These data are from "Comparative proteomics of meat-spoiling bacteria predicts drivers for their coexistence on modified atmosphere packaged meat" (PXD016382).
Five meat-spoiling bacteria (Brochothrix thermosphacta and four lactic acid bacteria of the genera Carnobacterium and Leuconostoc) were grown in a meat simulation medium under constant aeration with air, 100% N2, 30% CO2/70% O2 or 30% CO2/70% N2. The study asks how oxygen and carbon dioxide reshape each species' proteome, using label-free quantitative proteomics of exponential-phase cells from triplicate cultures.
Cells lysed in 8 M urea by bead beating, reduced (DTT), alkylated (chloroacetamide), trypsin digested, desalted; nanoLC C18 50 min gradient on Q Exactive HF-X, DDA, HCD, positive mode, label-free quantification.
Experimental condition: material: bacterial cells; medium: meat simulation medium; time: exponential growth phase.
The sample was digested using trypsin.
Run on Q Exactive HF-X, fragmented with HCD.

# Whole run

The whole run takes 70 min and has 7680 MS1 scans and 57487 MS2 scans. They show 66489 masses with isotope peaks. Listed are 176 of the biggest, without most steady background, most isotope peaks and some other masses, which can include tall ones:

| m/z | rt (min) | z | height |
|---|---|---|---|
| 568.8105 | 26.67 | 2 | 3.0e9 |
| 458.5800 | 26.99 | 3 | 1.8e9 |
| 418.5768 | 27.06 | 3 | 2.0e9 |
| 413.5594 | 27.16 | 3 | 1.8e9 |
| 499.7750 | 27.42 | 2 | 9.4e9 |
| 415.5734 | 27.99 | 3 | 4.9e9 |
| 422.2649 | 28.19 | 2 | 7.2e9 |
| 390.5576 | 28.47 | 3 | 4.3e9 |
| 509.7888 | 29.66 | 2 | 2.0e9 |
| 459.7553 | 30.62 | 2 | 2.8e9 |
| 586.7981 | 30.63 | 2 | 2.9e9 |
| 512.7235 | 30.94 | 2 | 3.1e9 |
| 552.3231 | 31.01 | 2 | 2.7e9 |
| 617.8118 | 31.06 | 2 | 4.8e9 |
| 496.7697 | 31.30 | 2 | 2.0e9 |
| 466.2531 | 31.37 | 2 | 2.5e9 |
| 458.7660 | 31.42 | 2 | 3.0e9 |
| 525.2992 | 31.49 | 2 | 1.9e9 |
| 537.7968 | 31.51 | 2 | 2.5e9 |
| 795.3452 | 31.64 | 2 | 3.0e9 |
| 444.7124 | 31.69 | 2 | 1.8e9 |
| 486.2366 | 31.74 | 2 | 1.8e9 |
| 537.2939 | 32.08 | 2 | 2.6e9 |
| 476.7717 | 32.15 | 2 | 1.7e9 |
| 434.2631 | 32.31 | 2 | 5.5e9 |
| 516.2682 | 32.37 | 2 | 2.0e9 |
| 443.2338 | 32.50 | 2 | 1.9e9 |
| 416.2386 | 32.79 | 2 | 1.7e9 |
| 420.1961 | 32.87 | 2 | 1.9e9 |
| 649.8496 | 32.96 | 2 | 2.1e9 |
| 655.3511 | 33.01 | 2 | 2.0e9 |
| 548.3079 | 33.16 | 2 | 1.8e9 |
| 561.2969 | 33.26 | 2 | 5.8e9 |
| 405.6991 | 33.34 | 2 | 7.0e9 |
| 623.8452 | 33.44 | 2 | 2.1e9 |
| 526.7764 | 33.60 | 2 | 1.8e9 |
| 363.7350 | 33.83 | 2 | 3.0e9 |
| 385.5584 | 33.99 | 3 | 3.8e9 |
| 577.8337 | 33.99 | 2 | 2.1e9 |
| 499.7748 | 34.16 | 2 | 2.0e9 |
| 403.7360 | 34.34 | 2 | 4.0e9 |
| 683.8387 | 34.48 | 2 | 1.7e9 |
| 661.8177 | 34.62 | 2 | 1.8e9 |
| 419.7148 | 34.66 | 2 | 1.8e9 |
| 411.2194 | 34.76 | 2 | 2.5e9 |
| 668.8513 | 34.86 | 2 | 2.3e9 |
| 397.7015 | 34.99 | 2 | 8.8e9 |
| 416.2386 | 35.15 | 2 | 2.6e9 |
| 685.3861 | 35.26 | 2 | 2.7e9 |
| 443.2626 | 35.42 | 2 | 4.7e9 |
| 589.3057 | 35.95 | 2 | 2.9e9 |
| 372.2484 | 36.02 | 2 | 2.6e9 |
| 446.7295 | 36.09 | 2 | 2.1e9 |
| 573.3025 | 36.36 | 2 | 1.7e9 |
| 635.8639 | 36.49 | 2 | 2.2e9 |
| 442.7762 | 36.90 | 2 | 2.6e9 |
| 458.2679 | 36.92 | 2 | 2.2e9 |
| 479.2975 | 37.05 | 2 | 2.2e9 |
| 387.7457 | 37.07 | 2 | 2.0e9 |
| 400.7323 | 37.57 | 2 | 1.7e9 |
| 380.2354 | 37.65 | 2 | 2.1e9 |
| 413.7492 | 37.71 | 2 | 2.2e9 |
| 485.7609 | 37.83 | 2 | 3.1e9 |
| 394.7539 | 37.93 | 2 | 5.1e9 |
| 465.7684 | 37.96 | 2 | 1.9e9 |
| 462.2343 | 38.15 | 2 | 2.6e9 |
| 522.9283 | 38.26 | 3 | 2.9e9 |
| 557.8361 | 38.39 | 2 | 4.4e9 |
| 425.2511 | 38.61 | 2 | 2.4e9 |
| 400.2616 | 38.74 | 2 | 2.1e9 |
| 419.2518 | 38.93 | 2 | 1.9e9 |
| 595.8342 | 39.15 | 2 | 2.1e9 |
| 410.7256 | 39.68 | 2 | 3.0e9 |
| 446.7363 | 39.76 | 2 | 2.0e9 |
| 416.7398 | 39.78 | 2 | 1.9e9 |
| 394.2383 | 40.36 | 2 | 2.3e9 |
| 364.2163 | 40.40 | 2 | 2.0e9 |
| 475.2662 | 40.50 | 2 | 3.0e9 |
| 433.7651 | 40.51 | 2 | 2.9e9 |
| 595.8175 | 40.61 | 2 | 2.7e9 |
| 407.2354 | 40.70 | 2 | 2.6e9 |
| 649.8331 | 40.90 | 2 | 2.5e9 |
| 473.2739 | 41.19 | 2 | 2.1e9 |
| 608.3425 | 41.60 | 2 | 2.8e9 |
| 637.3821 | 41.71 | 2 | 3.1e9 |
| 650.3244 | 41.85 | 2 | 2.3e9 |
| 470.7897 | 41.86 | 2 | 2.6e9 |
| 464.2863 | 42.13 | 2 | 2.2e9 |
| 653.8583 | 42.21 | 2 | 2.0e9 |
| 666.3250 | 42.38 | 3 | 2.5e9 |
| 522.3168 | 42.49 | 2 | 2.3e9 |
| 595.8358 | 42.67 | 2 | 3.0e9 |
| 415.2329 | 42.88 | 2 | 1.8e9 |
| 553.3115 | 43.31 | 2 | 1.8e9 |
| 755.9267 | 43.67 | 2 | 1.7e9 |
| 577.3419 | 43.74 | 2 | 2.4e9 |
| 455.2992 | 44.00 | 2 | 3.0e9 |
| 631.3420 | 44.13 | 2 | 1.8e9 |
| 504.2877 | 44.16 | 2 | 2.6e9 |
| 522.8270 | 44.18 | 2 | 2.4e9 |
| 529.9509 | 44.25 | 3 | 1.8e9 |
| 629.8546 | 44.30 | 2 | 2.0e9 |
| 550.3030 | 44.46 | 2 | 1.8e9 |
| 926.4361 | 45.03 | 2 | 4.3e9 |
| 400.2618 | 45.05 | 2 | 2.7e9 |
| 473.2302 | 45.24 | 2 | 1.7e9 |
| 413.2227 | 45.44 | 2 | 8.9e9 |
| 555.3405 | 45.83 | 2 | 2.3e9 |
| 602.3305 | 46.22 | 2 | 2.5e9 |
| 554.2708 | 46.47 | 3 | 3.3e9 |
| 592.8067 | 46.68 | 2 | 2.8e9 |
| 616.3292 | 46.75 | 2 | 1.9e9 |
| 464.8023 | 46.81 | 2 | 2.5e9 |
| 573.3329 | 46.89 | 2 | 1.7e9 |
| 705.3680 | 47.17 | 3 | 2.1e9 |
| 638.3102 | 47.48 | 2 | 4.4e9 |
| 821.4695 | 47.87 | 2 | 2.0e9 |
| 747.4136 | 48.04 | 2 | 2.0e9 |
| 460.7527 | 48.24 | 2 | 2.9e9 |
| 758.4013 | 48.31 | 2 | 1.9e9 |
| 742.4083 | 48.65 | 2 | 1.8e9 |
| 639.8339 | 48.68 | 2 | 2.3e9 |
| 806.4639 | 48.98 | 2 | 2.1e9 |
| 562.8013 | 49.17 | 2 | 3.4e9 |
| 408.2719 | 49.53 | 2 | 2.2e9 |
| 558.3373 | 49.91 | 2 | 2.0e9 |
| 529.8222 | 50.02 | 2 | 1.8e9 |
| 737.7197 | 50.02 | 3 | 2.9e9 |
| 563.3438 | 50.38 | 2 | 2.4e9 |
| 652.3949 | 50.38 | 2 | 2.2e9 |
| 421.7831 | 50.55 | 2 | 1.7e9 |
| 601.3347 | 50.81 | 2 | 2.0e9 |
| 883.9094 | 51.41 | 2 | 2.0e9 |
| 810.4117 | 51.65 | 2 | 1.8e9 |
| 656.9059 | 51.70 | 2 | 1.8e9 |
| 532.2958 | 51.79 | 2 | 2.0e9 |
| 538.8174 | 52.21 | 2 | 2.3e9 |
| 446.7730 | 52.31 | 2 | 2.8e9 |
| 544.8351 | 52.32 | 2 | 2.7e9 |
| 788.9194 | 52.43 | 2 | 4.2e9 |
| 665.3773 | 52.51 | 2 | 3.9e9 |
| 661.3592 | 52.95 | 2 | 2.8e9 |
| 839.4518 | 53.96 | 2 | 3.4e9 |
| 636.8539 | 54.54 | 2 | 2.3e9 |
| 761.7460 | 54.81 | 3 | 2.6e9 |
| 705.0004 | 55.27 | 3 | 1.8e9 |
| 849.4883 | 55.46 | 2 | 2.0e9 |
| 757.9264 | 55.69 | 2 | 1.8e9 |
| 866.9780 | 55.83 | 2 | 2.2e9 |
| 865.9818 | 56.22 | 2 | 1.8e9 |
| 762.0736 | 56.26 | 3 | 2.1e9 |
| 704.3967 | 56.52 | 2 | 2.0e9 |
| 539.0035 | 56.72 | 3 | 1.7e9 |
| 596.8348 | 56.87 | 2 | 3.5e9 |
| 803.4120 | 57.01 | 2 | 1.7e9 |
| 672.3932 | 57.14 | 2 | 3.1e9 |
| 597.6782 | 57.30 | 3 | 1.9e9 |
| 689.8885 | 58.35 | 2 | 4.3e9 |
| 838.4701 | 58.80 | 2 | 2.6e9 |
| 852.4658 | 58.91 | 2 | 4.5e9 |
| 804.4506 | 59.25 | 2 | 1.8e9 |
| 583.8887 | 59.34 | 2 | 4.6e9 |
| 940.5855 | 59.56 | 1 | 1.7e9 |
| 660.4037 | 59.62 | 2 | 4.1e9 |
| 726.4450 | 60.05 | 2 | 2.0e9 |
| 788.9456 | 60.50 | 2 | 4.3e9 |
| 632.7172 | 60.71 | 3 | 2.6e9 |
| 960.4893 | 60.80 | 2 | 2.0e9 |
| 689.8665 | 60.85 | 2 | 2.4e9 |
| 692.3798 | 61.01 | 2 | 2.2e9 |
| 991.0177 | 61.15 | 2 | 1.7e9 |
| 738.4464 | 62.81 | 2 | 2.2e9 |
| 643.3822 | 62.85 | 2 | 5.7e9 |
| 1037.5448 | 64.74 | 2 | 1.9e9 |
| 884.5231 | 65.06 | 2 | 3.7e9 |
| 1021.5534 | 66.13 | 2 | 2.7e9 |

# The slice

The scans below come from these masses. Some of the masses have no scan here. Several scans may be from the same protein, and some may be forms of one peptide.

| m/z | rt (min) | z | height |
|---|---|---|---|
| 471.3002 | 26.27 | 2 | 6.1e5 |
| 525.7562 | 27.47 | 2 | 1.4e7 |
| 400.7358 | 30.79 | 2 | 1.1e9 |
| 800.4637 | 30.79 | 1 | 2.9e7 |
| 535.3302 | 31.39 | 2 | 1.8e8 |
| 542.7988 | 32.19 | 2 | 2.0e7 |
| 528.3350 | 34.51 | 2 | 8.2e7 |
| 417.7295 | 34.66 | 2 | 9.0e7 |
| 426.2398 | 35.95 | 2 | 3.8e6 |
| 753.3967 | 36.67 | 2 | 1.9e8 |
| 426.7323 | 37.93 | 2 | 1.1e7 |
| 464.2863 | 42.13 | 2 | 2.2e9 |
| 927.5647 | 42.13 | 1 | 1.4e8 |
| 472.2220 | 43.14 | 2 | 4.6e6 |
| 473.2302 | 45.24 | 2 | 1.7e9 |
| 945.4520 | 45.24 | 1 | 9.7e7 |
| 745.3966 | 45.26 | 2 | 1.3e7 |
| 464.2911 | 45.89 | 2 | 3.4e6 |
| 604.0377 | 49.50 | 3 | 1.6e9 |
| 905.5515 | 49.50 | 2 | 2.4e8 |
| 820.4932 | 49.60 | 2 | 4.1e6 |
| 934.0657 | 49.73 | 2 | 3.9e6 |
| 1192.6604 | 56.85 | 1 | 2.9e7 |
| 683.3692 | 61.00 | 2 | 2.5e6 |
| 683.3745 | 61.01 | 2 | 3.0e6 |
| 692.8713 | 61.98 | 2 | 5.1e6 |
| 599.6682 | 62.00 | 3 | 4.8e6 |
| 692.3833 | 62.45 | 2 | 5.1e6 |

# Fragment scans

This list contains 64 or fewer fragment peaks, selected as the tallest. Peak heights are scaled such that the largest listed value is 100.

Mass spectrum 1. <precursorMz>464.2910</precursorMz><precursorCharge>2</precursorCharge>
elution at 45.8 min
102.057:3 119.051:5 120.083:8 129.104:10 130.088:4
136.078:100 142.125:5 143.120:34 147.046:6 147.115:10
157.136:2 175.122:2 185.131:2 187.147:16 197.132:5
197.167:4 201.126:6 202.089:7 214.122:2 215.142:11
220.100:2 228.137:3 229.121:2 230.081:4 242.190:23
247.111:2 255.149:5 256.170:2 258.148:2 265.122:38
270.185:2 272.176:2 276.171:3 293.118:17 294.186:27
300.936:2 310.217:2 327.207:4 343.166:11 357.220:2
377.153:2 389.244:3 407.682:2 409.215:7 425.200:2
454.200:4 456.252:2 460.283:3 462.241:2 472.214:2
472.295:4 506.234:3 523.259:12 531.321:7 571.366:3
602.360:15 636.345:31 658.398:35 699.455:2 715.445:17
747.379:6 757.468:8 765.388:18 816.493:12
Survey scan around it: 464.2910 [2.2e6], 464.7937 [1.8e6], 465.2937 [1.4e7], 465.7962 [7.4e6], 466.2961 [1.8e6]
Peak assignments:
ion	m/z
a1	143.120
y1	175.122
y4-NH3^2	228.137
a2	242.190
y2-NH3	255.149
b2	270.185
y2	272.176
b3	357.220
y4	472.295
y5	571.366
y6	658.398
y7	757.468
Match: (+57.02)-LVSVSLPR
Conf.: fair, 75%
From: Large ribosomal subunit protein uL5 (rplE, A0A1D2KUG4), if the peptide is right

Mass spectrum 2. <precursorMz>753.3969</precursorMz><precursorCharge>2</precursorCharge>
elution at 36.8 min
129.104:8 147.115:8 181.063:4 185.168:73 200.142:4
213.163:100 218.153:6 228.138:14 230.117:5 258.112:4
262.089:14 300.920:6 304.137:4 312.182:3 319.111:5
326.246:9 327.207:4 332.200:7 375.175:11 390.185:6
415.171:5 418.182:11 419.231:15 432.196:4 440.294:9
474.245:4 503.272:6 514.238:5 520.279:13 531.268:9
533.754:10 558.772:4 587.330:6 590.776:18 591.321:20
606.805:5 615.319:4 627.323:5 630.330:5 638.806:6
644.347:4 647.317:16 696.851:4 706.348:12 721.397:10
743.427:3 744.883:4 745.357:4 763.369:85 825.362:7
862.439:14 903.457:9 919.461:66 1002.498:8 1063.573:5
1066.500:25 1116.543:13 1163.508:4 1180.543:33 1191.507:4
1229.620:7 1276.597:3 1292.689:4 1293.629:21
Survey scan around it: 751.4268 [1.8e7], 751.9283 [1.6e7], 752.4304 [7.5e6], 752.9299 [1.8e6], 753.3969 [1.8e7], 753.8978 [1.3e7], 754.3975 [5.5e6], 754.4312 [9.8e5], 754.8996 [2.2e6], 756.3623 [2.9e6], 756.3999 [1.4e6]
Peak assignments:
ion	m/z
y1-H2O	129.104
y1	147.115
a2	185.168
y2-H2O	200.142
b2	213.163
y2	218.153
int. IN	228.138
int. NM(+15.99)	262.089
int. M(+15.99)GV	304.137
int. NM(+15.99)G	319.111
b3	326.246
int. VIN	327.207
y3	332.200
int. INM(+15.99)	375.175
int. NM(+15.99)GV	418.182
y4	419.231
int. INM(+15.99)G	432.196
b4	440.294
int. VINM(+15.99)	474.245
y5	520.279
y11^2	533.754
y12-CH4SO^2	558.772
b5	587.330
y12^2	590.776
y6	591.321
y13-CH4SO^2	615.319
b6-NH3	627.323
y13-NH3^2	638.806
b6	644.347
y13^2	647.317
y14^2	696.851
y7	706.348
parent-CH4SO^2	721.397
b7	743.427
parent-NH3^2	744.883
y8-H2O	745.357
y8	763.369
y9	862.439
y10	919.461
y11-CH4SO	1002.498
y11	1066.500
y12-CH4SO	1116.543
y12-NH3	1163.508
y12	1180.543
y13-NH3	1276.597
y13	1293.629
Match: IVINM(+15.99)GVGDATSNAK
Conf.: firm, 99%
From: Large ribosomal subunit protein uL5 (rplE, A0A1D2KUG4)

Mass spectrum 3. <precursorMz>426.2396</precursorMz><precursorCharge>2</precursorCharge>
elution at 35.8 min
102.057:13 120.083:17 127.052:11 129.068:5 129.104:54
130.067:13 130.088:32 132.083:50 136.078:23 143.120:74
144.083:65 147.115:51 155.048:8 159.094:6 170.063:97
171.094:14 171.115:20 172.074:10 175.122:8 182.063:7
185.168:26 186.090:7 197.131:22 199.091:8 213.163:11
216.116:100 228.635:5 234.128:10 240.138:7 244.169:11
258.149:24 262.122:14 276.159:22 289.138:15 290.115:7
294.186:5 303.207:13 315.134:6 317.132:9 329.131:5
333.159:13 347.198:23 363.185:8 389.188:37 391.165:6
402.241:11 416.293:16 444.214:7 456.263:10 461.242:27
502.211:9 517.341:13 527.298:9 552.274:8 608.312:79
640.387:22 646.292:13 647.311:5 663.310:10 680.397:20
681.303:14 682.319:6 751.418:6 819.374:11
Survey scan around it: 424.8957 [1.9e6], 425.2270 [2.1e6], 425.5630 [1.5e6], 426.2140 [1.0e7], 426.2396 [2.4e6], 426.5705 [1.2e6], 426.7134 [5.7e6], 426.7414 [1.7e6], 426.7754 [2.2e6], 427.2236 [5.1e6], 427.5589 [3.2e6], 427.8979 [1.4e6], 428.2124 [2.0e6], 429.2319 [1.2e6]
Peak assignments:
ion	m/z
y1-H2O	129.104
y1-NH3	130.088
immonium Y	136.078
y1	147.115
b2-NH3	155.048
b2	172.074
y3	303.207
b3-H2O	317.132
y4	416.293
y5	517.341
Match: GNYTLGVK
Conf.: good, 90%
From: Large ribosomal subunit protein uL5 (rplE, A0A1D2KUG4)

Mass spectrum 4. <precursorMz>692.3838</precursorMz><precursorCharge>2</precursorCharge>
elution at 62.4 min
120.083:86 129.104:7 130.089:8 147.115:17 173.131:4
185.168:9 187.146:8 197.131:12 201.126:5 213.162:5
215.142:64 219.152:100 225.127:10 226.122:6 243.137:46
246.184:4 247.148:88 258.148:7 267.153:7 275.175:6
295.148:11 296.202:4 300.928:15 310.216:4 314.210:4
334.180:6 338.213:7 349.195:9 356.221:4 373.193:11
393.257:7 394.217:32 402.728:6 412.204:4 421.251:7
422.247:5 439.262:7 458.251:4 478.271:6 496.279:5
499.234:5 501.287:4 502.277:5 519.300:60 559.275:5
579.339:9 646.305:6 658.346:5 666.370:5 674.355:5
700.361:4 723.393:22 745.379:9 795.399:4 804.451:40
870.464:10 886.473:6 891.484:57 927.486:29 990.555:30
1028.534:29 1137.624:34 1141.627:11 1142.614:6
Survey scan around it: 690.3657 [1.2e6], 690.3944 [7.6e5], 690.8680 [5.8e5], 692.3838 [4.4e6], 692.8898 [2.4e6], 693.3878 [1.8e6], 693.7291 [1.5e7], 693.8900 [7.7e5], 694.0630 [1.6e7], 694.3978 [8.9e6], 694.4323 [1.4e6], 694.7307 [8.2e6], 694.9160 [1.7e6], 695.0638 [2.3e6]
Peak assignments:
ion	m/z
immonium F	120.083
y1-H2O	129.104
y1-NH3	130.089
y1	147.115
a2	215.142
b2-H2O	225.127
b2	243.137
y2-NH3	258.148
y2	275.175
b3-H2O	338.213
b3	356.221
int. PFQ	373.193
y3	422.247
b4-H2O	439.262
b5-H2O	496.279
y4-H2O	501.287
y4-NH3	502.277
y4	519.300
y5	666.370
y6	723.393
y7	870.464
y8	927.486
y9	1028.534
y10	1141.627
Match: ELLTGFGFPFQK
Conf.: good, 90%
From: Large ribosomal subunit protein uL5 (rplE, A0A1D2KUG4)

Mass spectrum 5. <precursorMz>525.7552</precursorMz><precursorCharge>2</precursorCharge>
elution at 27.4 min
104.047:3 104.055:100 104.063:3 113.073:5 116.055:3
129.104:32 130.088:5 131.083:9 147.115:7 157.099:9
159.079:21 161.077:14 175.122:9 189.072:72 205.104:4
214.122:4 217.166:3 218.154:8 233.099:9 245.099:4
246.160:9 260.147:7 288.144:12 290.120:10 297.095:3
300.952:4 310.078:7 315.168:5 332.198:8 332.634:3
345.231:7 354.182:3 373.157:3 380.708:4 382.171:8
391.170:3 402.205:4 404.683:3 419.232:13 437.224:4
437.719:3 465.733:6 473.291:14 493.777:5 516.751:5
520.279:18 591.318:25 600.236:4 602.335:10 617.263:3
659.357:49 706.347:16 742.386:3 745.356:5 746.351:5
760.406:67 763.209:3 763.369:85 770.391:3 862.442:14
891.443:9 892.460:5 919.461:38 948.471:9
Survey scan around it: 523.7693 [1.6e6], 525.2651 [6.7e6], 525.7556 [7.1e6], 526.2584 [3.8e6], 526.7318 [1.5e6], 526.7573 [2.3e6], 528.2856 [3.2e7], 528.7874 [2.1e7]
Relative to scan 2, the neutral mass is about 455.28 Da lighter. Shared peaks include that scan's y3, y4, y5, y6, y7, y8, y9 and y10. Moved by the same mass: that scan's b7 to 288.144 (b3 here).
Peak assignments:
ion	m/z
immonium M	104.055
y1-H2O	129.104
y1-NH3	130.088
y1	147.115
int. GV	157.099
a2	161.077
b2	189.072
int. GVG	214.122
y2	218.154
a3	260.147
b3	288.144
y3-NH3	315.168
y3	332.198
y4-NH3	402.205
y4	419.232
parent-H2O^2	516.751
y5	520.279
y6	591.318
y7	706.347
y8-H2O	745.356
y8	763.369
y9	862.442
y10	919.461
Match: MGVGDATSNAK
Conf.: firm, 99%
From: Large ribosomal subunit protein uL5 (rplE, A0A1D2KUG4)

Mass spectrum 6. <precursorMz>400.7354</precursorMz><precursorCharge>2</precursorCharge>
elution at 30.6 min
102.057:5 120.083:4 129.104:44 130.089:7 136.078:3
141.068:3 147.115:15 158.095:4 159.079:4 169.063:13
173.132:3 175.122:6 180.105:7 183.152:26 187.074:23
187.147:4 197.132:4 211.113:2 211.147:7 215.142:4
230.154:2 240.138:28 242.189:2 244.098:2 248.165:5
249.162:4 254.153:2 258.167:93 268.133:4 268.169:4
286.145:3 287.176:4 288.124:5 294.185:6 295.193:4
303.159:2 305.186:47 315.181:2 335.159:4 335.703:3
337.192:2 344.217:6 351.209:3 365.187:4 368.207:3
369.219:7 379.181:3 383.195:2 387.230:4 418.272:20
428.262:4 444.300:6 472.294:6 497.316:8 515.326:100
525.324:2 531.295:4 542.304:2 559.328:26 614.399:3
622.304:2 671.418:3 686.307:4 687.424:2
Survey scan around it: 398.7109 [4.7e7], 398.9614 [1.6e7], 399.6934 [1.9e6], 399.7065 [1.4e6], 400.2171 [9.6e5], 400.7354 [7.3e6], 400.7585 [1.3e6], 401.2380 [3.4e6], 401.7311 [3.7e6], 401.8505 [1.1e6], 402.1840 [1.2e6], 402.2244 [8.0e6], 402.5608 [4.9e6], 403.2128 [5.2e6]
Peak assignments:
ion	m/z
a1	102.057
y1-H2O	129.104
y1-NH3	130.089
y1	147.115
a2	159.079
b2-H2O	169.063
int. PI-CO	183.152
b2	187.074
int. VP	197.132
int. PI	211.147
y2-H2O	230.154
y2	248.165
y5-H2O^2	249.162
int. GVP	254.153
y5^2	258.167
b3-H2O	268.133
int. PIG	268.169
b3	286.145
y3-H2O	287.176
y3	305.186
b4-H2O	365.187
int. PIGT	369.219
b4	383.195
y4	418.272
y5-H2O	497.316
y5	515.326
y6	614.399
y7	671.418
Match: EGVPIGTK
Conf.: firm, 99%
From: Large ribosomal subunit protein uL5 (rplE, A0A1D2KUG4)

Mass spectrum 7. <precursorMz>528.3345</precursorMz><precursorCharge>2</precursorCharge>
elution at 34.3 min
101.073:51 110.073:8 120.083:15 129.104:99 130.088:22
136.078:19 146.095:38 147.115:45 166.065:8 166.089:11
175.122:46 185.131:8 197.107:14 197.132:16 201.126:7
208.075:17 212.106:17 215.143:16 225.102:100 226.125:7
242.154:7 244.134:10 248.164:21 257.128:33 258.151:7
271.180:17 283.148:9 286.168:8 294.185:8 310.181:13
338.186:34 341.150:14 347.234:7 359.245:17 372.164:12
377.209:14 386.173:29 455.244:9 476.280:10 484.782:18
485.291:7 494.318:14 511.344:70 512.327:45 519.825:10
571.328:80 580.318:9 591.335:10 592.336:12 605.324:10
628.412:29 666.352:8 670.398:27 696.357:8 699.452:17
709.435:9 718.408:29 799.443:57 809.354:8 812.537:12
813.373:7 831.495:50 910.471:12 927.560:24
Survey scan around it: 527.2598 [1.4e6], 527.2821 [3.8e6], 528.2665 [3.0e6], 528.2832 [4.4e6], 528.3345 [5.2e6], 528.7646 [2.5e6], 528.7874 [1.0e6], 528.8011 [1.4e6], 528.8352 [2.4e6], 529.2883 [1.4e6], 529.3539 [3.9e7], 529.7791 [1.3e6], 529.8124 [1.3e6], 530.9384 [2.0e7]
Peak assignments:
ion	m/z
y1-H2O	129.104
y1-NH3	130.088
y1	147.115
b2-H2O	226.125
b2	244.134
y2	248.164
y3	347.234
parent-NH3^2	519.825
y6	628.412
y7	699.452
b7	709.435
y8	812.537
y9	927.560
Match: KDIAPALVTK
Conf.: good, 90%
From: Large ribosomal subunit protein uL5 (rplE, A0A1D2KUG4)

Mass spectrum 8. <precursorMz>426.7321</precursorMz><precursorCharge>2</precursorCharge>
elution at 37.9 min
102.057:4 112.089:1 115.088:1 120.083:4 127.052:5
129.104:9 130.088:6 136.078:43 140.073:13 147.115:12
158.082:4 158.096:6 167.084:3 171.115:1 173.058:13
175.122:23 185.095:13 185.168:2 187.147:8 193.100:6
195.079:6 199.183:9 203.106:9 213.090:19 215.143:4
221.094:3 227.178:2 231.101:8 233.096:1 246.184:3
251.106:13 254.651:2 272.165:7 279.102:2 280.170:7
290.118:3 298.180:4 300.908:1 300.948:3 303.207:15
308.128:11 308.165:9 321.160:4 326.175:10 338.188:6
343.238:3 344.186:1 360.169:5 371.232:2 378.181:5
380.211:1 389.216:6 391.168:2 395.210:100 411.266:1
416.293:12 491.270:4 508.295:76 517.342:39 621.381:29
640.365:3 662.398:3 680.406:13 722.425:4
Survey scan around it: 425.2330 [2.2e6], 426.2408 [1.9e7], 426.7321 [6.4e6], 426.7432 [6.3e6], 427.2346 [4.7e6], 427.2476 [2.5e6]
Compared with scan 3, the neutral mass is about 0.99 Da heavier. The peaks in common include that scan's y1, y3, y4 and y5. Shifted by that mass: that scan's b2 to 173.058.
Peak assignments:
ion	m/z
y1-H2O	129.104
y1-NH3	130.088
immonium Y	136.078
y1	147.115
b2	173.058
y2	246.184
int. TLG	272.165
y3	303.207
a3	308.128
int. TLGV	371.232
y7-H2O^2	389.216
y4	416.293
y5	517.342
y6-H2O	662.398
y6	680.406
Match: GN(+0.98)YTLGVK
Conf.: firm, 98%
From: Large ribosomal subunit protein uL5 (rplE, A0A1D2KUG4)

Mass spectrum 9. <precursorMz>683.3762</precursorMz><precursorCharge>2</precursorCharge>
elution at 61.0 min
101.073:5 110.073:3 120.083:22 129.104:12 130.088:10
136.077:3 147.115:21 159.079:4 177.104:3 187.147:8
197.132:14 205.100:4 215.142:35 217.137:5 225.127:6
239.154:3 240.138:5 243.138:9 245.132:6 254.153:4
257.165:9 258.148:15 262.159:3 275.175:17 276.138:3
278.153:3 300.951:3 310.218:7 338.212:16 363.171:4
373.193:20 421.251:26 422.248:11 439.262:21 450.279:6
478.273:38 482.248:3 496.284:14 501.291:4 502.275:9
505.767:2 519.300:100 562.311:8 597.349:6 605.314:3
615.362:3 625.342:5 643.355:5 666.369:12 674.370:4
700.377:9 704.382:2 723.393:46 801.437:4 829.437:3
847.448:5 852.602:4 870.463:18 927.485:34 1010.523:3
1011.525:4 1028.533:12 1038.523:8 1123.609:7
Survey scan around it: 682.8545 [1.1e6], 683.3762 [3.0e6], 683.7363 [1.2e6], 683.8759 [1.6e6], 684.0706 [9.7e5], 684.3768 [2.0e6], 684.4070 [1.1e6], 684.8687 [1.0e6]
Relative to scan 4, this peptide measures about 18.02 Da lighter. The peaks in common include scan 4's y2, y3, y4, y5, y6, y7, y8 and y9. Moved by the same mass: scan 4's b2 to 225.127, b3 to 338.212.
Peak assignments:
ion	m/z
immonium Q	101.073
immonium F	120.083
y1-H2O	129.104
y1-NH3	130.088
y1	147.115
int. TG	159.079
int. GF-CO	177.104
int. LT-CO	187.147
a2	197.132
int. GF	205.100
int. LT	215.142
int. FP-CO	217.137
b2	225.127
int. FP	245.132
y2-H2O	257.165
y2-NH3	258.148
y2	275.175
int. FQ	276.138
a3	310.218
b3	338.212
int. TGFG	363.171
int. PFQ	373.193
b4-H2O	421.251
y3	422.248
b4	439.262
b5-H2O	478.273
b5	496.284
y4-H2O	501.291
y4-NH3	502.275
y9-H2O^2	505.767
y4	519.300
y10-H2O^2	562.311
a6	615.362
b6-H2O	625.342
b6	643.355
y5	666.369
parent-H2O^2	674.370
b7	700.377
y6	723.393
b8-H2O	829.437
b8	847.448
y7	870.463
y8	927.485
y9-H2O	1010.523
y9-H2O 13C	1011.525
y9	1028.533
y10-H2O	1123.609
Match: (-18.01)-ELLTGFGFPFQK
Conf.: fair, 65%
From: Large ribosomal subunit protein uL5 (rplE, A0A1D2KUG4), if the peptide is right

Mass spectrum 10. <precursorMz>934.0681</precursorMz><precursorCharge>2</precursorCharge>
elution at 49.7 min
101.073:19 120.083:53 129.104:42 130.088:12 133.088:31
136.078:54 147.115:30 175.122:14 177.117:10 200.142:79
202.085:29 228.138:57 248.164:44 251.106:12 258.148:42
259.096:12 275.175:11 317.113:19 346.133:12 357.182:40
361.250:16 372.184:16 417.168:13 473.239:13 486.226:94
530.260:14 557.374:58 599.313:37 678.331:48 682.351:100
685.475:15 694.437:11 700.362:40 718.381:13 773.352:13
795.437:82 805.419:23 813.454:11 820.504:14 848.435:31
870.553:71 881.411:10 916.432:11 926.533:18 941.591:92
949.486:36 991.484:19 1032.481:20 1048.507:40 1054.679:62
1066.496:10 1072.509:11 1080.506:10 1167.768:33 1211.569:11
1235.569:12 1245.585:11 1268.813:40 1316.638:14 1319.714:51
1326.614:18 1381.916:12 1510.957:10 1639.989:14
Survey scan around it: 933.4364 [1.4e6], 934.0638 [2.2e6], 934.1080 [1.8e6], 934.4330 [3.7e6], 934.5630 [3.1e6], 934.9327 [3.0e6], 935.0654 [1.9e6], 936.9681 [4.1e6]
Peak assignments:
ion	m/z
a1	101.073
y1-H2O	129.104
y1-NH3	130.088
y1	147.115
a2	200.142
b2	228.138
y2	248.164
int. EE	259.096
b3	357.182
y3	361.250
int. EEL	372.184
b4	486.226
y5	557.374
b5	599.313
b6-H2O	682.351
y6	685.475
b6	700.362
b7-H2O	795.437
b7	813.454
y15^2	820.504
y8	870.553
b8	926.533
y9	941.591
y10	1054.679
y11	1167.768
y12	1268.813
y15	1639.989
Match: (+57.02)-AVEELTLIAGQKPVITK
Conf.: fair, 75%
From: Large ribosomal subunit protein uL5 (rplE, A0A1D2KUG4), if the peptide is right

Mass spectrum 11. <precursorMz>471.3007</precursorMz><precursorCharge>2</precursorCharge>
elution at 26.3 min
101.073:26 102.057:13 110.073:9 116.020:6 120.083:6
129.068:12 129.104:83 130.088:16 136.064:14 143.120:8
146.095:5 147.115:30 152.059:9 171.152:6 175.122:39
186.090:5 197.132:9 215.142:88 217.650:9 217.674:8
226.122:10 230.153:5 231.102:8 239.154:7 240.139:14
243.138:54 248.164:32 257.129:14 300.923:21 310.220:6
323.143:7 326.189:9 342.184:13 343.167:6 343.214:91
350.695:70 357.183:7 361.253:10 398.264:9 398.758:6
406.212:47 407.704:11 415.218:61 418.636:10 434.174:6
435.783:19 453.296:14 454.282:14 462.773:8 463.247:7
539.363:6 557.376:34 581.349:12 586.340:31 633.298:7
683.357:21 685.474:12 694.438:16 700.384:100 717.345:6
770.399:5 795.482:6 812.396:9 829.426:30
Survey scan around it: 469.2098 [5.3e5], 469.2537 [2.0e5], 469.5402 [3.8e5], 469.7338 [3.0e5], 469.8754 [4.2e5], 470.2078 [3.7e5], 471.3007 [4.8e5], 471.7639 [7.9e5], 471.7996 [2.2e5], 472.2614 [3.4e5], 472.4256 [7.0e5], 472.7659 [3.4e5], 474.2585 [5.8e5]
Peak assignments:
ion	m/z
a2	101.073
b2	129.068
y1-H2O	129.104
y1-NH3	130.088
y1	147.115
y2-H2O	230.153
y2	248.164
b3	257.129
y3	361.253
y7-H2O^2	398.264
y7-NH3^2	398.758
y8^2	435.783
y5-H2O	539.363
y5	557.376
b6	581.349
y6	685.474
b7	694.438
b8	795.482
Match: AGQKPVITK
Conf.: firm, 99%
From: Large ribosomal subunit protein uL5 (rplE, A0A1D2KUG4)

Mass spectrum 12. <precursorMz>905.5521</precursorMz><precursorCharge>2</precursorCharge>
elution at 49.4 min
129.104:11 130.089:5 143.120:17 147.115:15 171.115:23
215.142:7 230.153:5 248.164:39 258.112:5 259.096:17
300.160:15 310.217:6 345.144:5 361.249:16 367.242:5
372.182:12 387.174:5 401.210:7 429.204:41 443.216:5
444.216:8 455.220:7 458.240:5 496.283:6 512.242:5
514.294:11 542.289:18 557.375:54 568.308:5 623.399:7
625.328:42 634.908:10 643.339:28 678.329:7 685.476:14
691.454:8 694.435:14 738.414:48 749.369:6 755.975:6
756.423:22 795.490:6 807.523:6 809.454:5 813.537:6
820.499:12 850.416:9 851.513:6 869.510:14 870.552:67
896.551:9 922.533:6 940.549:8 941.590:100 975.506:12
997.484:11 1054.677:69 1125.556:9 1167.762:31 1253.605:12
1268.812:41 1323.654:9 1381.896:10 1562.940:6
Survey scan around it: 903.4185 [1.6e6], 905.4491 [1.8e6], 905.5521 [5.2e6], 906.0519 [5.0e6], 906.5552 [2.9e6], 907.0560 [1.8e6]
Compared with scan 11, this peptide measures about 868.50 Da heavier. Recurring here: that scan's y1, y2, y3, y5 and y6. Moved by the same mass: scan 11's b7 to 1562.940 (b15 here).
Peak assignments:
ion	m/z
y1-H2O	129.104
y1-NH3	130.089
a2	143.120
y1	147.115
b2	171.115
int. LT	215.142
y2-H2O	230.153
y2	248.164
int. EE	259.096
b3	300.160
int. PVI	310.217
y3	361.249
int. EEL	372.182
a4	401.210
b4	429.204
a5	514.294
b5	542.289
y5	557.375
b6-H2O	625.328
y12^2	634.908
b6	643.339
y6	685.476
y13^2	691.454
b7-H2O	738.414
y14^2	755.975
b7	756.423
y7	813.537
y15^2	820.499
b8	869.510
y8	870.552
parent-H2O^2	896.551
b9-H2O	922.533
b9	940.549
y9	941.590
y10	1054.677
y11	1167.762
y12	1268.812
y13	1381.896
b15	1562.940
Match: AVEELTLIAGQKPVITK
Conf.: firm, 99%
From: Large ribosomal subunit protein uL5 (rplE, A0A1D2KUG4)

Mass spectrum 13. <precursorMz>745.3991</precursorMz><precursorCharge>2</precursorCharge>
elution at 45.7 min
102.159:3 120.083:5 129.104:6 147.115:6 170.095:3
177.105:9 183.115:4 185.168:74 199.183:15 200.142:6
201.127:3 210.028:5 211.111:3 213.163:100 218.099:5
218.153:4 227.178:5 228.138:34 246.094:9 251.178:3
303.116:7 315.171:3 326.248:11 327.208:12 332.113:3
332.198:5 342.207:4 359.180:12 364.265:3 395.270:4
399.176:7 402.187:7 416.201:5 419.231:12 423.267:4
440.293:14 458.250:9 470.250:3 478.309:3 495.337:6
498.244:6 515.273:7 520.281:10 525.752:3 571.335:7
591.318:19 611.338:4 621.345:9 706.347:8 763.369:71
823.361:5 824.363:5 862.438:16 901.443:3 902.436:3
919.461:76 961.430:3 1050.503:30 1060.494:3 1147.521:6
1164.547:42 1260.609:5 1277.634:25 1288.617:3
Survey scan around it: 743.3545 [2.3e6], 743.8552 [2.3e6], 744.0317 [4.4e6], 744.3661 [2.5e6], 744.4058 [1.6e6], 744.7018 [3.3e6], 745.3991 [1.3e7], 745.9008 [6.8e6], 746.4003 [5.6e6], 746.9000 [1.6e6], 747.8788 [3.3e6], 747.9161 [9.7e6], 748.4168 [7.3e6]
Against scan 2, the neutral mass is about 16.00 Da lighter. Shared peaks include that scan's y3, y4, y5, y6, y7, y8, y9 and y10. Shifted by that mass, divided by the ion's charge: scan 2's b5 to 571.335, y11 to 1050.503, y11^2 to 525.752, y12 to 1164.547, y13 to 1277.634.
Peak assignments:
ion	m/z
y1-H2O	129.104
y1	147.115
a2	185.168
y2-H2O	200.142
y2-NH3	201.127
b2	213.163
int. NM-CO	218.099
y2	218.153
int. IN	228.138
int. NM	246.094
int. NMG	303.116
y3-NH3	315.171
b3	326.248
int. VIN	327.208
y3	332.198
int. INM	359.180
int. NMGV	402.187
int. INMG	416.201
y4	419.231
b4-NH3	423.267
b4	440.293
int. VINM	458.250
y5	520.281
y11^2	525.752
b5	571.335
y6	591.318
y7	706.347
y8	763.369
y9	862.438
y10-H2O	901.443
y10-NH3	902.436
y10	919.461
y11	1050.503
y12-NH3	1147.521
y12	1164.547
y13-NH3	1260.609
y13	1277.634
Match: IVINMGVGDATSNAK
Conf.: firm, 99%
From: Large ribosomal subunit protein uL5 (rplE, A0A1D2KUG4)

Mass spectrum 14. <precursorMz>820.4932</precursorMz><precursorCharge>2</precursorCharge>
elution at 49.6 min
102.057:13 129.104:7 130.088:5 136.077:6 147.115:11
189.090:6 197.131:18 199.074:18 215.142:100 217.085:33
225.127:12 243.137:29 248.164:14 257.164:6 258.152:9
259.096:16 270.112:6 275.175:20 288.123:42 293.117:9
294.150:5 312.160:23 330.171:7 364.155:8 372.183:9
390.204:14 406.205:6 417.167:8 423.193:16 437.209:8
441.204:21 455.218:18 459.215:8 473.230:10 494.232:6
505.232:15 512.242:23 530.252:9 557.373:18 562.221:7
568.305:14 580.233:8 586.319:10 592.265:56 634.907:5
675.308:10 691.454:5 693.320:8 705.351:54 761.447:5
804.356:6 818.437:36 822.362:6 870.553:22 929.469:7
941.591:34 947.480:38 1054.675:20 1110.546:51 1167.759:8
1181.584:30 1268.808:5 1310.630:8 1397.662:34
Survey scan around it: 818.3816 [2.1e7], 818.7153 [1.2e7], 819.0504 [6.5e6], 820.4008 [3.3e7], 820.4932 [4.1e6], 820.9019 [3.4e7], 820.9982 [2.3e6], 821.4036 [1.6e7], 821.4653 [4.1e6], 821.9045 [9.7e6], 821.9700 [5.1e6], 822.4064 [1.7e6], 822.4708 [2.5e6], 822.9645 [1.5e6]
Against scan 12, the neutral mass is about 170.12 Da lighter. Shared peaks include that scan's y5, y8, y9, y10, y11, y12, y12^2 and y13^2. Moved by the same mass: that scan's b6 to 473.230 (b4 here), b7 to 586.319 (b5 here).
Peak assignments:
ion	m/z
a1	102.057
y1-H2O	129.104
y1-NH3	130.088
y1	147.115
y2	248.164
b2	259.096
b3	372.183
b4-H2O	455.218
b4	473.230
y5	557.373
b5-H2O	568.305
b5	586.319
y12^2	634.907
y13^2	691.454
y8	870.553
y9	941.591
y10	1054.675
y11	1167.759
y12	1268.808
Match: EELTLIAGQKPVITK
Conf.: firm, 99%
From: Large ribosomal subunit protein uL5 (rplE, A0A1D2KUG4)

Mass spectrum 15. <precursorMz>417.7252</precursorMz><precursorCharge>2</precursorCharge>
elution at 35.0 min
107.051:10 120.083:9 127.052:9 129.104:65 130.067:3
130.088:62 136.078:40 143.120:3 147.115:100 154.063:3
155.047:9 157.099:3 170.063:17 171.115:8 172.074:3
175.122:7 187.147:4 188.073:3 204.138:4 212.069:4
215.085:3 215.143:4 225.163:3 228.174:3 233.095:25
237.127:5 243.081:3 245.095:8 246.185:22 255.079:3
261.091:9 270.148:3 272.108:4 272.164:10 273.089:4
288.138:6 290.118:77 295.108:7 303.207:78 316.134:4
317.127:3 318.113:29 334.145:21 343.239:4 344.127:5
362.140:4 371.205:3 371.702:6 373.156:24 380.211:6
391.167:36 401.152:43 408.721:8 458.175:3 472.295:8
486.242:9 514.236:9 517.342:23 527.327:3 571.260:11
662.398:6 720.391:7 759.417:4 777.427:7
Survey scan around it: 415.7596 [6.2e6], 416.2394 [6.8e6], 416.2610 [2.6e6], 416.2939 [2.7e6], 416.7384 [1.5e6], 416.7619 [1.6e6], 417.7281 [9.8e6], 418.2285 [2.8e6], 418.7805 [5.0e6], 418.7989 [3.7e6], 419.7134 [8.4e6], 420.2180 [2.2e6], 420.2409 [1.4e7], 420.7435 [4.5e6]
Against scan 3, this peptide measures about 17.03 Da lighter. The peaks in common include scan 3's y1, y3 and y5. Moved by the same mass: scan 3's b2 to 155.047.
Peak assignments:
ion	m/z
a2	127.052
y1-H2O	129.104
y1-NH3	130.088
immonium Y	136.078
int. LG-CO	143.120
y1	147.115
b2	155.047
int. GV	157.099
int. LG	171.115
int. TL-CO	187.147
int. TL	215.143
y2-H2O	228.174
int. N(-17.03)Y-CO	233.095
y2	246.185
int. N(-17.03)Y	261.091
int. TLG	272.164
a3	290.118
y3	303.207
b3	318.113
int. N(-17.03)YT-H2O	344.127
int. N(-17.03)YT	362.140
y7-H2O^2	380.211
b4-H2O	401.152
parent-H2O^2	408.721
b5-H2O	514.236
y5	517.342
b6-H2O	571.260
y6-H2O	662.398
y7-H2O	759.417
y7	777.427
Match: GN(-17.03)YTLGVK
Conf.: fair, 75%
From: Large ribosomal subunit protein uL5 (rplE, A0A1D2KUG4), if the peptide is right

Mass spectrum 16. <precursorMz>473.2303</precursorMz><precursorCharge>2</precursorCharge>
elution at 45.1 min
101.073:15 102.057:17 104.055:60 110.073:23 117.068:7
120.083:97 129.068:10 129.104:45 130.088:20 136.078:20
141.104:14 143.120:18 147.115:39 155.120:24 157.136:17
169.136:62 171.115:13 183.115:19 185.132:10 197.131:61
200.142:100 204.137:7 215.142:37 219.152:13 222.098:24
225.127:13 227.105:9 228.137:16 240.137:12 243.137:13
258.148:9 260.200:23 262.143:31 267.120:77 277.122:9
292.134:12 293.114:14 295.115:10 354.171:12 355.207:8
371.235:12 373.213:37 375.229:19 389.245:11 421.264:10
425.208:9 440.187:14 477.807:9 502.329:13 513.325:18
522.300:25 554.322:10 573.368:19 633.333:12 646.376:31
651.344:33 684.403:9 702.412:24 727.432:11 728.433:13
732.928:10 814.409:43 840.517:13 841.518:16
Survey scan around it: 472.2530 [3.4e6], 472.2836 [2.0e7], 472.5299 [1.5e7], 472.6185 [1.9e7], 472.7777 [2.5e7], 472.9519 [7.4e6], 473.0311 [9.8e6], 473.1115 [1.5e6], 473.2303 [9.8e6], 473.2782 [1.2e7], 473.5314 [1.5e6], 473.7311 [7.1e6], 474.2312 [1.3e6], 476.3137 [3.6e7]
Peak assignments:
ion	m/z
immonium E	102.057
immonium M	104.055
immonium F	120.083
y1-H2O	129.104
y1-NH3	130.088
immonium Y	136.078
y1	147.115
y2	262.143
a2	267.120
b2	295.115
y3	375.229
int. YEF	440.187
y4	522.300
y5-H2O	633.333
y5	651.344
y6	814.409
Match: MYEFLDK
Conf.: firm, 99%
From: Large ribosomal subunit protein uL5 (rplE, A0A1D2KUG4)

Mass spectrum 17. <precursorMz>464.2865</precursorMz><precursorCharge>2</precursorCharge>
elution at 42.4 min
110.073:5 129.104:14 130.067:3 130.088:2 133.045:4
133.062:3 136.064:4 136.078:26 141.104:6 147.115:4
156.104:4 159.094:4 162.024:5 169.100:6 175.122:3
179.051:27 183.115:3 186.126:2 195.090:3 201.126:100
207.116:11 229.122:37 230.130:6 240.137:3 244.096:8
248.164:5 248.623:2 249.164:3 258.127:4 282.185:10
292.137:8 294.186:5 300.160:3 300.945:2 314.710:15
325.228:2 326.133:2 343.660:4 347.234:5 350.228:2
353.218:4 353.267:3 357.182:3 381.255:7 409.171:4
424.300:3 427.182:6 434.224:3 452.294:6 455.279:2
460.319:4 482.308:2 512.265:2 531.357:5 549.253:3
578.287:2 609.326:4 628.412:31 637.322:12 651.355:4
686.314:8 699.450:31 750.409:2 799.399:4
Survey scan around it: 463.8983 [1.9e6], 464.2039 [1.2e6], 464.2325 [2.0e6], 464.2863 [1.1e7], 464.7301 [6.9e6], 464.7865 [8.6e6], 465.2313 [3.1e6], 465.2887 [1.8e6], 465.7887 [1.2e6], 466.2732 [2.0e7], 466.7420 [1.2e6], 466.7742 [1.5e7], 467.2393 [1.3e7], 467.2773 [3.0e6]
Compared with scan 7, this peptide measures about 128.10 Da lighter. The peaks in common include that scan's y1, y2, y3, y6 and y7.
Peak assignments:
ion	m/z
y1-H2O	129.104
y1-NH3	130.088
int. AP-CO	141.104
y1	147.115
int. AP	169.100
a2	201.126
b2	229.122
int. APA	240.137
y2	248.164
int. IAP	282.185
b3	300.160
y6^2	314.710
y3	347.234
y7^2	350.228
int. PALV	381.255
parent-H2O^2	455.279
y4	460.319
y5	531.357
y6	628.412
y7	699.450
Match: DIAPALVTK
Conf.: firm, 99%
From: Large ribosomal subunit protein uL5 (rplE, A0A1D2KUG4)
Apparently also in the isolation window: AYDQLIHDVC(+57.02)R (3+), giving y1 175.122, y3 434.224, y4 549.253, y5 686.314, y6 799.399

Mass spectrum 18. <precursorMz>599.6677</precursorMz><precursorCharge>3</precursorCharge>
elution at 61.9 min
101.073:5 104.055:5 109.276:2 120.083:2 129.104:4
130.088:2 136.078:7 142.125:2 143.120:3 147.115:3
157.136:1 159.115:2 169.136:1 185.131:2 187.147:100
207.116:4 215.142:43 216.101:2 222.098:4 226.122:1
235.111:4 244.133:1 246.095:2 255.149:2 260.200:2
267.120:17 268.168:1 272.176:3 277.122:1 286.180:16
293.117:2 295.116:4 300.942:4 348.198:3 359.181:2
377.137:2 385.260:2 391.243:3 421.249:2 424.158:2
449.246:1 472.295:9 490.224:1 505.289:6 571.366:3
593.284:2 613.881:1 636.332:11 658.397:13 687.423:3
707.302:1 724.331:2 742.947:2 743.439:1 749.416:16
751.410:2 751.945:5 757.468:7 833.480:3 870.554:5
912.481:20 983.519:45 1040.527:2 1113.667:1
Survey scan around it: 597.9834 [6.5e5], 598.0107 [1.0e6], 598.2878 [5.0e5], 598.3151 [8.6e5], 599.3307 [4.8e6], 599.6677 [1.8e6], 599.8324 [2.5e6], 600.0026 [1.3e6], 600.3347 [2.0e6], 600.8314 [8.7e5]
Peak assignments:
ion	m/z
immonium M	104.055
immonium F	120.083
immonium Y	136.078
y2-NH3	255.149
a2	267.120
y2	272.176
b2	295.116
y3	385.260
b3	424.158
y4	472.295
y5	571.366
y11^2	613.881
y6	658.397
y12^2	687.423
y13-NH3^2	743.439
y13^2	751.945
y7	757.468
y14^2	833.480
y8	870.554
b8	1040.527
Match: MYEFLDKLVSVSLPR
Conf.: firm, 99%
From: Large ribosomal subunit protein uL5 (rplE, A0A1D2KUG4)
Apparently also in the isolation window: TLAYLMNMLK (2+), giving y1 147.115, b2 215.142, y2 260.200, b3 286.180, y3 391.243, b4 449.246, y4 505.289, y5 636.332, y6 749.416, y7 912.481, y8 983.519

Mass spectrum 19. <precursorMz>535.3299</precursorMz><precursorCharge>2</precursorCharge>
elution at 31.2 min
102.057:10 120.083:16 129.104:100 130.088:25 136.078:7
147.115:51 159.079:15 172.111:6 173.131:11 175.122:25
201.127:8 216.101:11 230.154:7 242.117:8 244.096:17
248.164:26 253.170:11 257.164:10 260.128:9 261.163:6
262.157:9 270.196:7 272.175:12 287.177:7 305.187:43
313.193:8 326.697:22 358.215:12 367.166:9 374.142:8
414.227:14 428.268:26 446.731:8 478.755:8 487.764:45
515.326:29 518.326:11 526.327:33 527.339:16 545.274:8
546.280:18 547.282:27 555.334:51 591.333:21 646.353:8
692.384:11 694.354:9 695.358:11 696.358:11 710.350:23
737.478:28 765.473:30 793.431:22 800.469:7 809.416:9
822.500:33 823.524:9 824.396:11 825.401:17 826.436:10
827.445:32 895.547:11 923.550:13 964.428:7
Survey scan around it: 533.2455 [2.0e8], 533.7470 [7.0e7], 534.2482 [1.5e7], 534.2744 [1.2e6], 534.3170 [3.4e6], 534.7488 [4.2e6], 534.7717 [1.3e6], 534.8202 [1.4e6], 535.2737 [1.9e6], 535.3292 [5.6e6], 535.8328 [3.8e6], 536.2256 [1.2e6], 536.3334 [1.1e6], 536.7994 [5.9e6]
Relative to scan 6, the neutral mass is about 269.19 Da heavier. Recurring here: scan 6's y1, y2, y3 and y5. Shifted by that mass: scan 6's b3 to 555.334 (b5 here).
Peak assignments:
ion	m/z
immonium E	102.057
y1-H2O	129.104
y1-NH3	130.088
y1	147.115
y2-H2O	230.154
y2	248.164
b2-NH3	253.170
b2	270.196
y3-H2O	287.177
y3	305.187
b6^2	326.697
y5	515.326
parent-H2O^2	526.327
a5	527.339
b5	555.334
a7	737.478
b7	765.473
y8	800.469
b8	822.500
a9	895.547
b9	923.550
Match: LREGVPIGTK
Conf.: firm, 99%
From: Large ribosomal subunit protein uL5 (rplE, A0A1D2KUG4)

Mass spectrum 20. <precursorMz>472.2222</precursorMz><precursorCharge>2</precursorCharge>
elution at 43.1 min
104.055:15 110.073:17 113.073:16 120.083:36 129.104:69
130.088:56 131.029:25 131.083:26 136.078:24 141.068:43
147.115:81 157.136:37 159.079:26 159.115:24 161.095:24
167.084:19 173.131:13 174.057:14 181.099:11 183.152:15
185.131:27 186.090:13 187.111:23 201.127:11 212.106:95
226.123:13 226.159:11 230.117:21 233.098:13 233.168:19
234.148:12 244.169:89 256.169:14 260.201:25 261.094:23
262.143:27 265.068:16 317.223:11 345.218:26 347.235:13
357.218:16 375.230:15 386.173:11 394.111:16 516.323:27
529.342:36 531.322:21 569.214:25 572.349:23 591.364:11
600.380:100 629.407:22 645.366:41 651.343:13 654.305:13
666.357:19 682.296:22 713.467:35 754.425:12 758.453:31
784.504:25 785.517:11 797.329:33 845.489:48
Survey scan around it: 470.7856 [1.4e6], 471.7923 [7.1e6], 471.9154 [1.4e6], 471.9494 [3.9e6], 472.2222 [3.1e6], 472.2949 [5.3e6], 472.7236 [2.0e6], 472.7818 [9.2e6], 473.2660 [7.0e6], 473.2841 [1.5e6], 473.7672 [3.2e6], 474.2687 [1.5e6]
Against scan 16, the neutral mass is about 2.02 Da lighter. Shared peaks include scan 16's y1, y2 and y3.
Peak assignments:
ion	m/z
immonium M	104.055
immonium F	120.083
y1-H2O	129.104
y1-NH3	130.088
immonium Y	136.078
y1	147.115
y2	262.143
y3-H2O	357.218
y3	375.230
b4	569.214
a5	654.305
b5	682.296
b6	797.329
Match: M(+15.99)YE(-18.01)FLDK
Conf.: tentative, 60%
From: Large ribosomal subunit protein uL5 (rplE, A0A1D2KUG4), if the peptide is right

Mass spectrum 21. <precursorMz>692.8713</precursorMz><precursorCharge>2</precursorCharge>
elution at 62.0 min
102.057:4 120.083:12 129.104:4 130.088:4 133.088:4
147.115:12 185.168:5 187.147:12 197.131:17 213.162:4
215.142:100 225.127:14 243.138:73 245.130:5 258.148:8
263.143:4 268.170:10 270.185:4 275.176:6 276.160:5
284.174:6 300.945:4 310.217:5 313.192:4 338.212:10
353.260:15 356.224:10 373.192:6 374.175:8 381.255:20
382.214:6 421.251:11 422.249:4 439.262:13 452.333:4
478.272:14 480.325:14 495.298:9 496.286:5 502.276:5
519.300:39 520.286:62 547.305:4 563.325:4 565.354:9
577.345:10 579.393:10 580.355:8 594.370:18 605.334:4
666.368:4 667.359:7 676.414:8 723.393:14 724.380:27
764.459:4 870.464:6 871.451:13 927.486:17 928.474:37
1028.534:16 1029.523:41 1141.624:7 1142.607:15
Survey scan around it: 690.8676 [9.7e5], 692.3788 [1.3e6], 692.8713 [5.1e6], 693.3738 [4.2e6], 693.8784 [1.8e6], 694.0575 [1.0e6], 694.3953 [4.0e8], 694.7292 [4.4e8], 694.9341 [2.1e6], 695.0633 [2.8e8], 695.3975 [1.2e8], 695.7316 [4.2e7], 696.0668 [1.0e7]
Compared with scan 4, this peptide measures about 0.98 Da heavier. The peaks in common include scan 4's b2, b3 and y1. Shifted by that mass: scan 4's y4 to 520.286, y5 to 667.359, y6 to 724.380, y7 to 871.451, y8 to 928.474.
Peak assignments:
ion	m/z
a1	102.057
immonium F	120.083
y1-H2O	129.104
y1-NH3	130.088
y1	147.115
a2	215.142
b2-H2O	225.127
b2	243.138
int. FP	245.130
y2-H2O	258.148
y2	276.160
b3-H2O	338.212
b3	356.224
int. PFQ(+0.98)	374.175
b4-H2O	439.262
b5-H2O	496.286
y4-H2O	502.276
y4	520.286
y5	667.359
y6	724.380
y7	871.451
y8	928.474
y9	1029.523
y10	1142.607
Match: ELLTGFGFPFQ(+0.98)K
Conf.: fair, 70%
From: Large ribosomal subunit protein uL5 (rplE, A0A1D2KUG4), if the peptide is right

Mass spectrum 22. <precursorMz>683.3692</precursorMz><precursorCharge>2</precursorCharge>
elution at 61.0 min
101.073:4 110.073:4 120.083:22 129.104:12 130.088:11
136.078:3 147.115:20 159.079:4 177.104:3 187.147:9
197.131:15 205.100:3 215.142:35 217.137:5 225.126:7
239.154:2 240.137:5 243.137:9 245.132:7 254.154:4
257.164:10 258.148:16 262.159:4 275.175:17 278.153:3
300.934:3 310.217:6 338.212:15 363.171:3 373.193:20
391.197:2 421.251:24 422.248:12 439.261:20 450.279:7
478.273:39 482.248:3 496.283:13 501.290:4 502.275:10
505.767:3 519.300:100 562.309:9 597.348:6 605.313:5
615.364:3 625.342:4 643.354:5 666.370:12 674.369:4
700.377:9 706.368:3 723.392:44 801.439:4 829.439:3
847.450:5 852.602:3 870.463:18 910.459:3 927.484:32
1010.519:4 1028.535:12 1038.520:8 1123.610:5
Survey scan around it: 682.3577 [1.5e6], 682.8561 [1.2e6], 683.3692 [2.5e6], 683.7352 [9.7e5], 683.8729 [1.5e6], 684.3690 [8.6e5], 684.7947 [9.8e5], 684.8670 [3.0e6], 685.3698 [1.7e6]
Relative to scan 4, the neutral mass is about 18.03 Da lighter. The peaks in common include scan 4's y2, y3, y4, y5, y6, y7, y8 and y9.
Peak assignments:
ion	m/z
immonium Q	101.073
immonium F	120.083
y1-H2O	129.104
y1-NH3	130.088
y1	147.115
int. TG	159.079
int. GF-CO	177.104
int. LT-CO	187.147
a2	197.131
int. GF	205.100
int. LT	215.142
int. FP-CO	217.137
b2	225.126
int. FP	245.132
y2-H2O	257.164
y2-NH3	258.148
y2	275.175
a3	310.217
b3	338.212
int. TGFG	363.171
int. PFQ	373.193
b4-H2O	421.251
y3	422.248
b4	439.261
b5-H2O	478.273
b5	496.283
y4-H2O	501.290
y4-NH3	502.275
y9-H2O^2	505.767
y4	519.300
y10-H2O^2	562.309
b6-H2O	625.342
b6	643.354
y5	666.370
parent-H2O^2	674.369
b7	700.377
y6-NH3	706.368
y6	723.392
b8-H2O	829.439
b8	847.450
y7	870.463
y8-NH3	910.459
y8	927.484
y9-H2O	1010.519
y9	1028.535
y10-H2O	1123.610
Match: (-18.01)-ELLTGFGFPFQK
Conf.: fair, 65%
From: Large ribosomal subunit protein uL5 (rplE, A0A1D2KUG4), if the peptide is right

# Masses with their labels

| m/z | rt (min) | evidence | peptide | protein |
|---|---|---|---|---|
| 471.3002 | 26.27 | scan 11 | AGQKPVITK | rplE |
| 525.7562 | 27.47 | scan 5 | MGVGDATSNAK | rplE |
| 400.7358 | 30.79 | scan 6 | EGVPIGTK | rplE |
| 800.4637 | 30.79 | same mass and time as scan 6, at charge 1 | EGVPIGTK | rplE |
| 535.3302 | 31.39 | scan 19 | LREGVPIGTK | rplE |
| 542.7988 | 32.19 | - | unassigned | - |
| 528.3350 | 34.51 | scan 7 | KDIAPALVTK | rplE |
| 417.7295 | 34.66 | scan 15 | GN(-17.03)YTLGVK (uncertain) | rplE, if the peptide is right |
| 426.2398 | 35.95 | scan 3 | GNYTLGVK | rplE |
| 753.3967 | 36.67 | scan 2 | IVINM(+15.99)GVGDATSNAK | rplE |
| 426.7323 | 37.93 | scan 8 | GN(+0.98)YTLGVK | rplE |
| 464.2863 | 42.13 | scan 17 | DIAPALVTK | rplE |
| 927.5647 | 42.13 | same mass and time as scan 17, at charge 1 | DIAPALVTK | rplE |
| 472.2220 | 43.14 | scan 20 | M(+15.99)YE(-18.01)FLDK (uncertain) | rplE, if the peptide is right |
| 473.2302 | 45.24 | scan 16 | MYEFLDK | rplE |
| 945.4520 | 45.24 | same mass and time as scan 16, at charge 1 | MYEFLDK | rplE |
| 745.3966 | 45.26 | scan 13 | IVINMGVGDATSNAK | rplE |
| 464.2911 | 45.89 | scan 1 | (+57.02)-LVSVSLPR (uncertain) | rplE, if the peptide is right |
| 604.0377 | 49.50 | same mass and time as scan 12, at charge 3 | AVEELTLIAGQKPVITK | rplE |
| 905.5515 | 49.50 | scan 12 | AVEELTLIAGQKPVITK | rplE |
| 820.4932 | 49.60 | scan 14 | EELTLIAGQKPVITK | rplE |
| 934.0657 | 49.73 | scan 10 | (+57.02)-AVEELTLIAGQKPVITK (uncertain) | rplE, if the peptide is right |
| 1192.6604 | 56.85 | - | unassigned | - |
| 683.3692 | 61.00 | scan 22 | (-18.01)-ELLTGFGFPFQK (uncertain) | rplE, if the peptide is right |
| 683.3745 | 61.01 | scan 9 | (-18.01)-ELLTGFGFPFQK (uncertain) | rplE, if the peptide is right |
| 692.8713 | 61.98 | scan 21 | ELLTGFGFPFQ(+0.98)K (uncertain) | rplE, if the peptide is right |
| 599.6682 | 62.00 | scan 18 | MYEFLDKLVSVSLPR | rplE |
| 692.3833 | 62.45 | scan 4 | ELLTGFGFPFQK | rplE |

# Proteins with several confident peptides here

- Scans 2, 3, 4, 5, 6, 7, 8, 11, 12, 13, 14, 16, 17, 18 and 19: 13 peptides of Large ribosomal subunit protein uL5 (rplE, A0A1D2KUG4). These scans cover residues 10-19, 34-48, 53-69, 79-88, 96-110, 126-133 and 168-179 of its 179 residues. Scans 1, 9, 10, 15, 20, 21 and 22 may belong here too.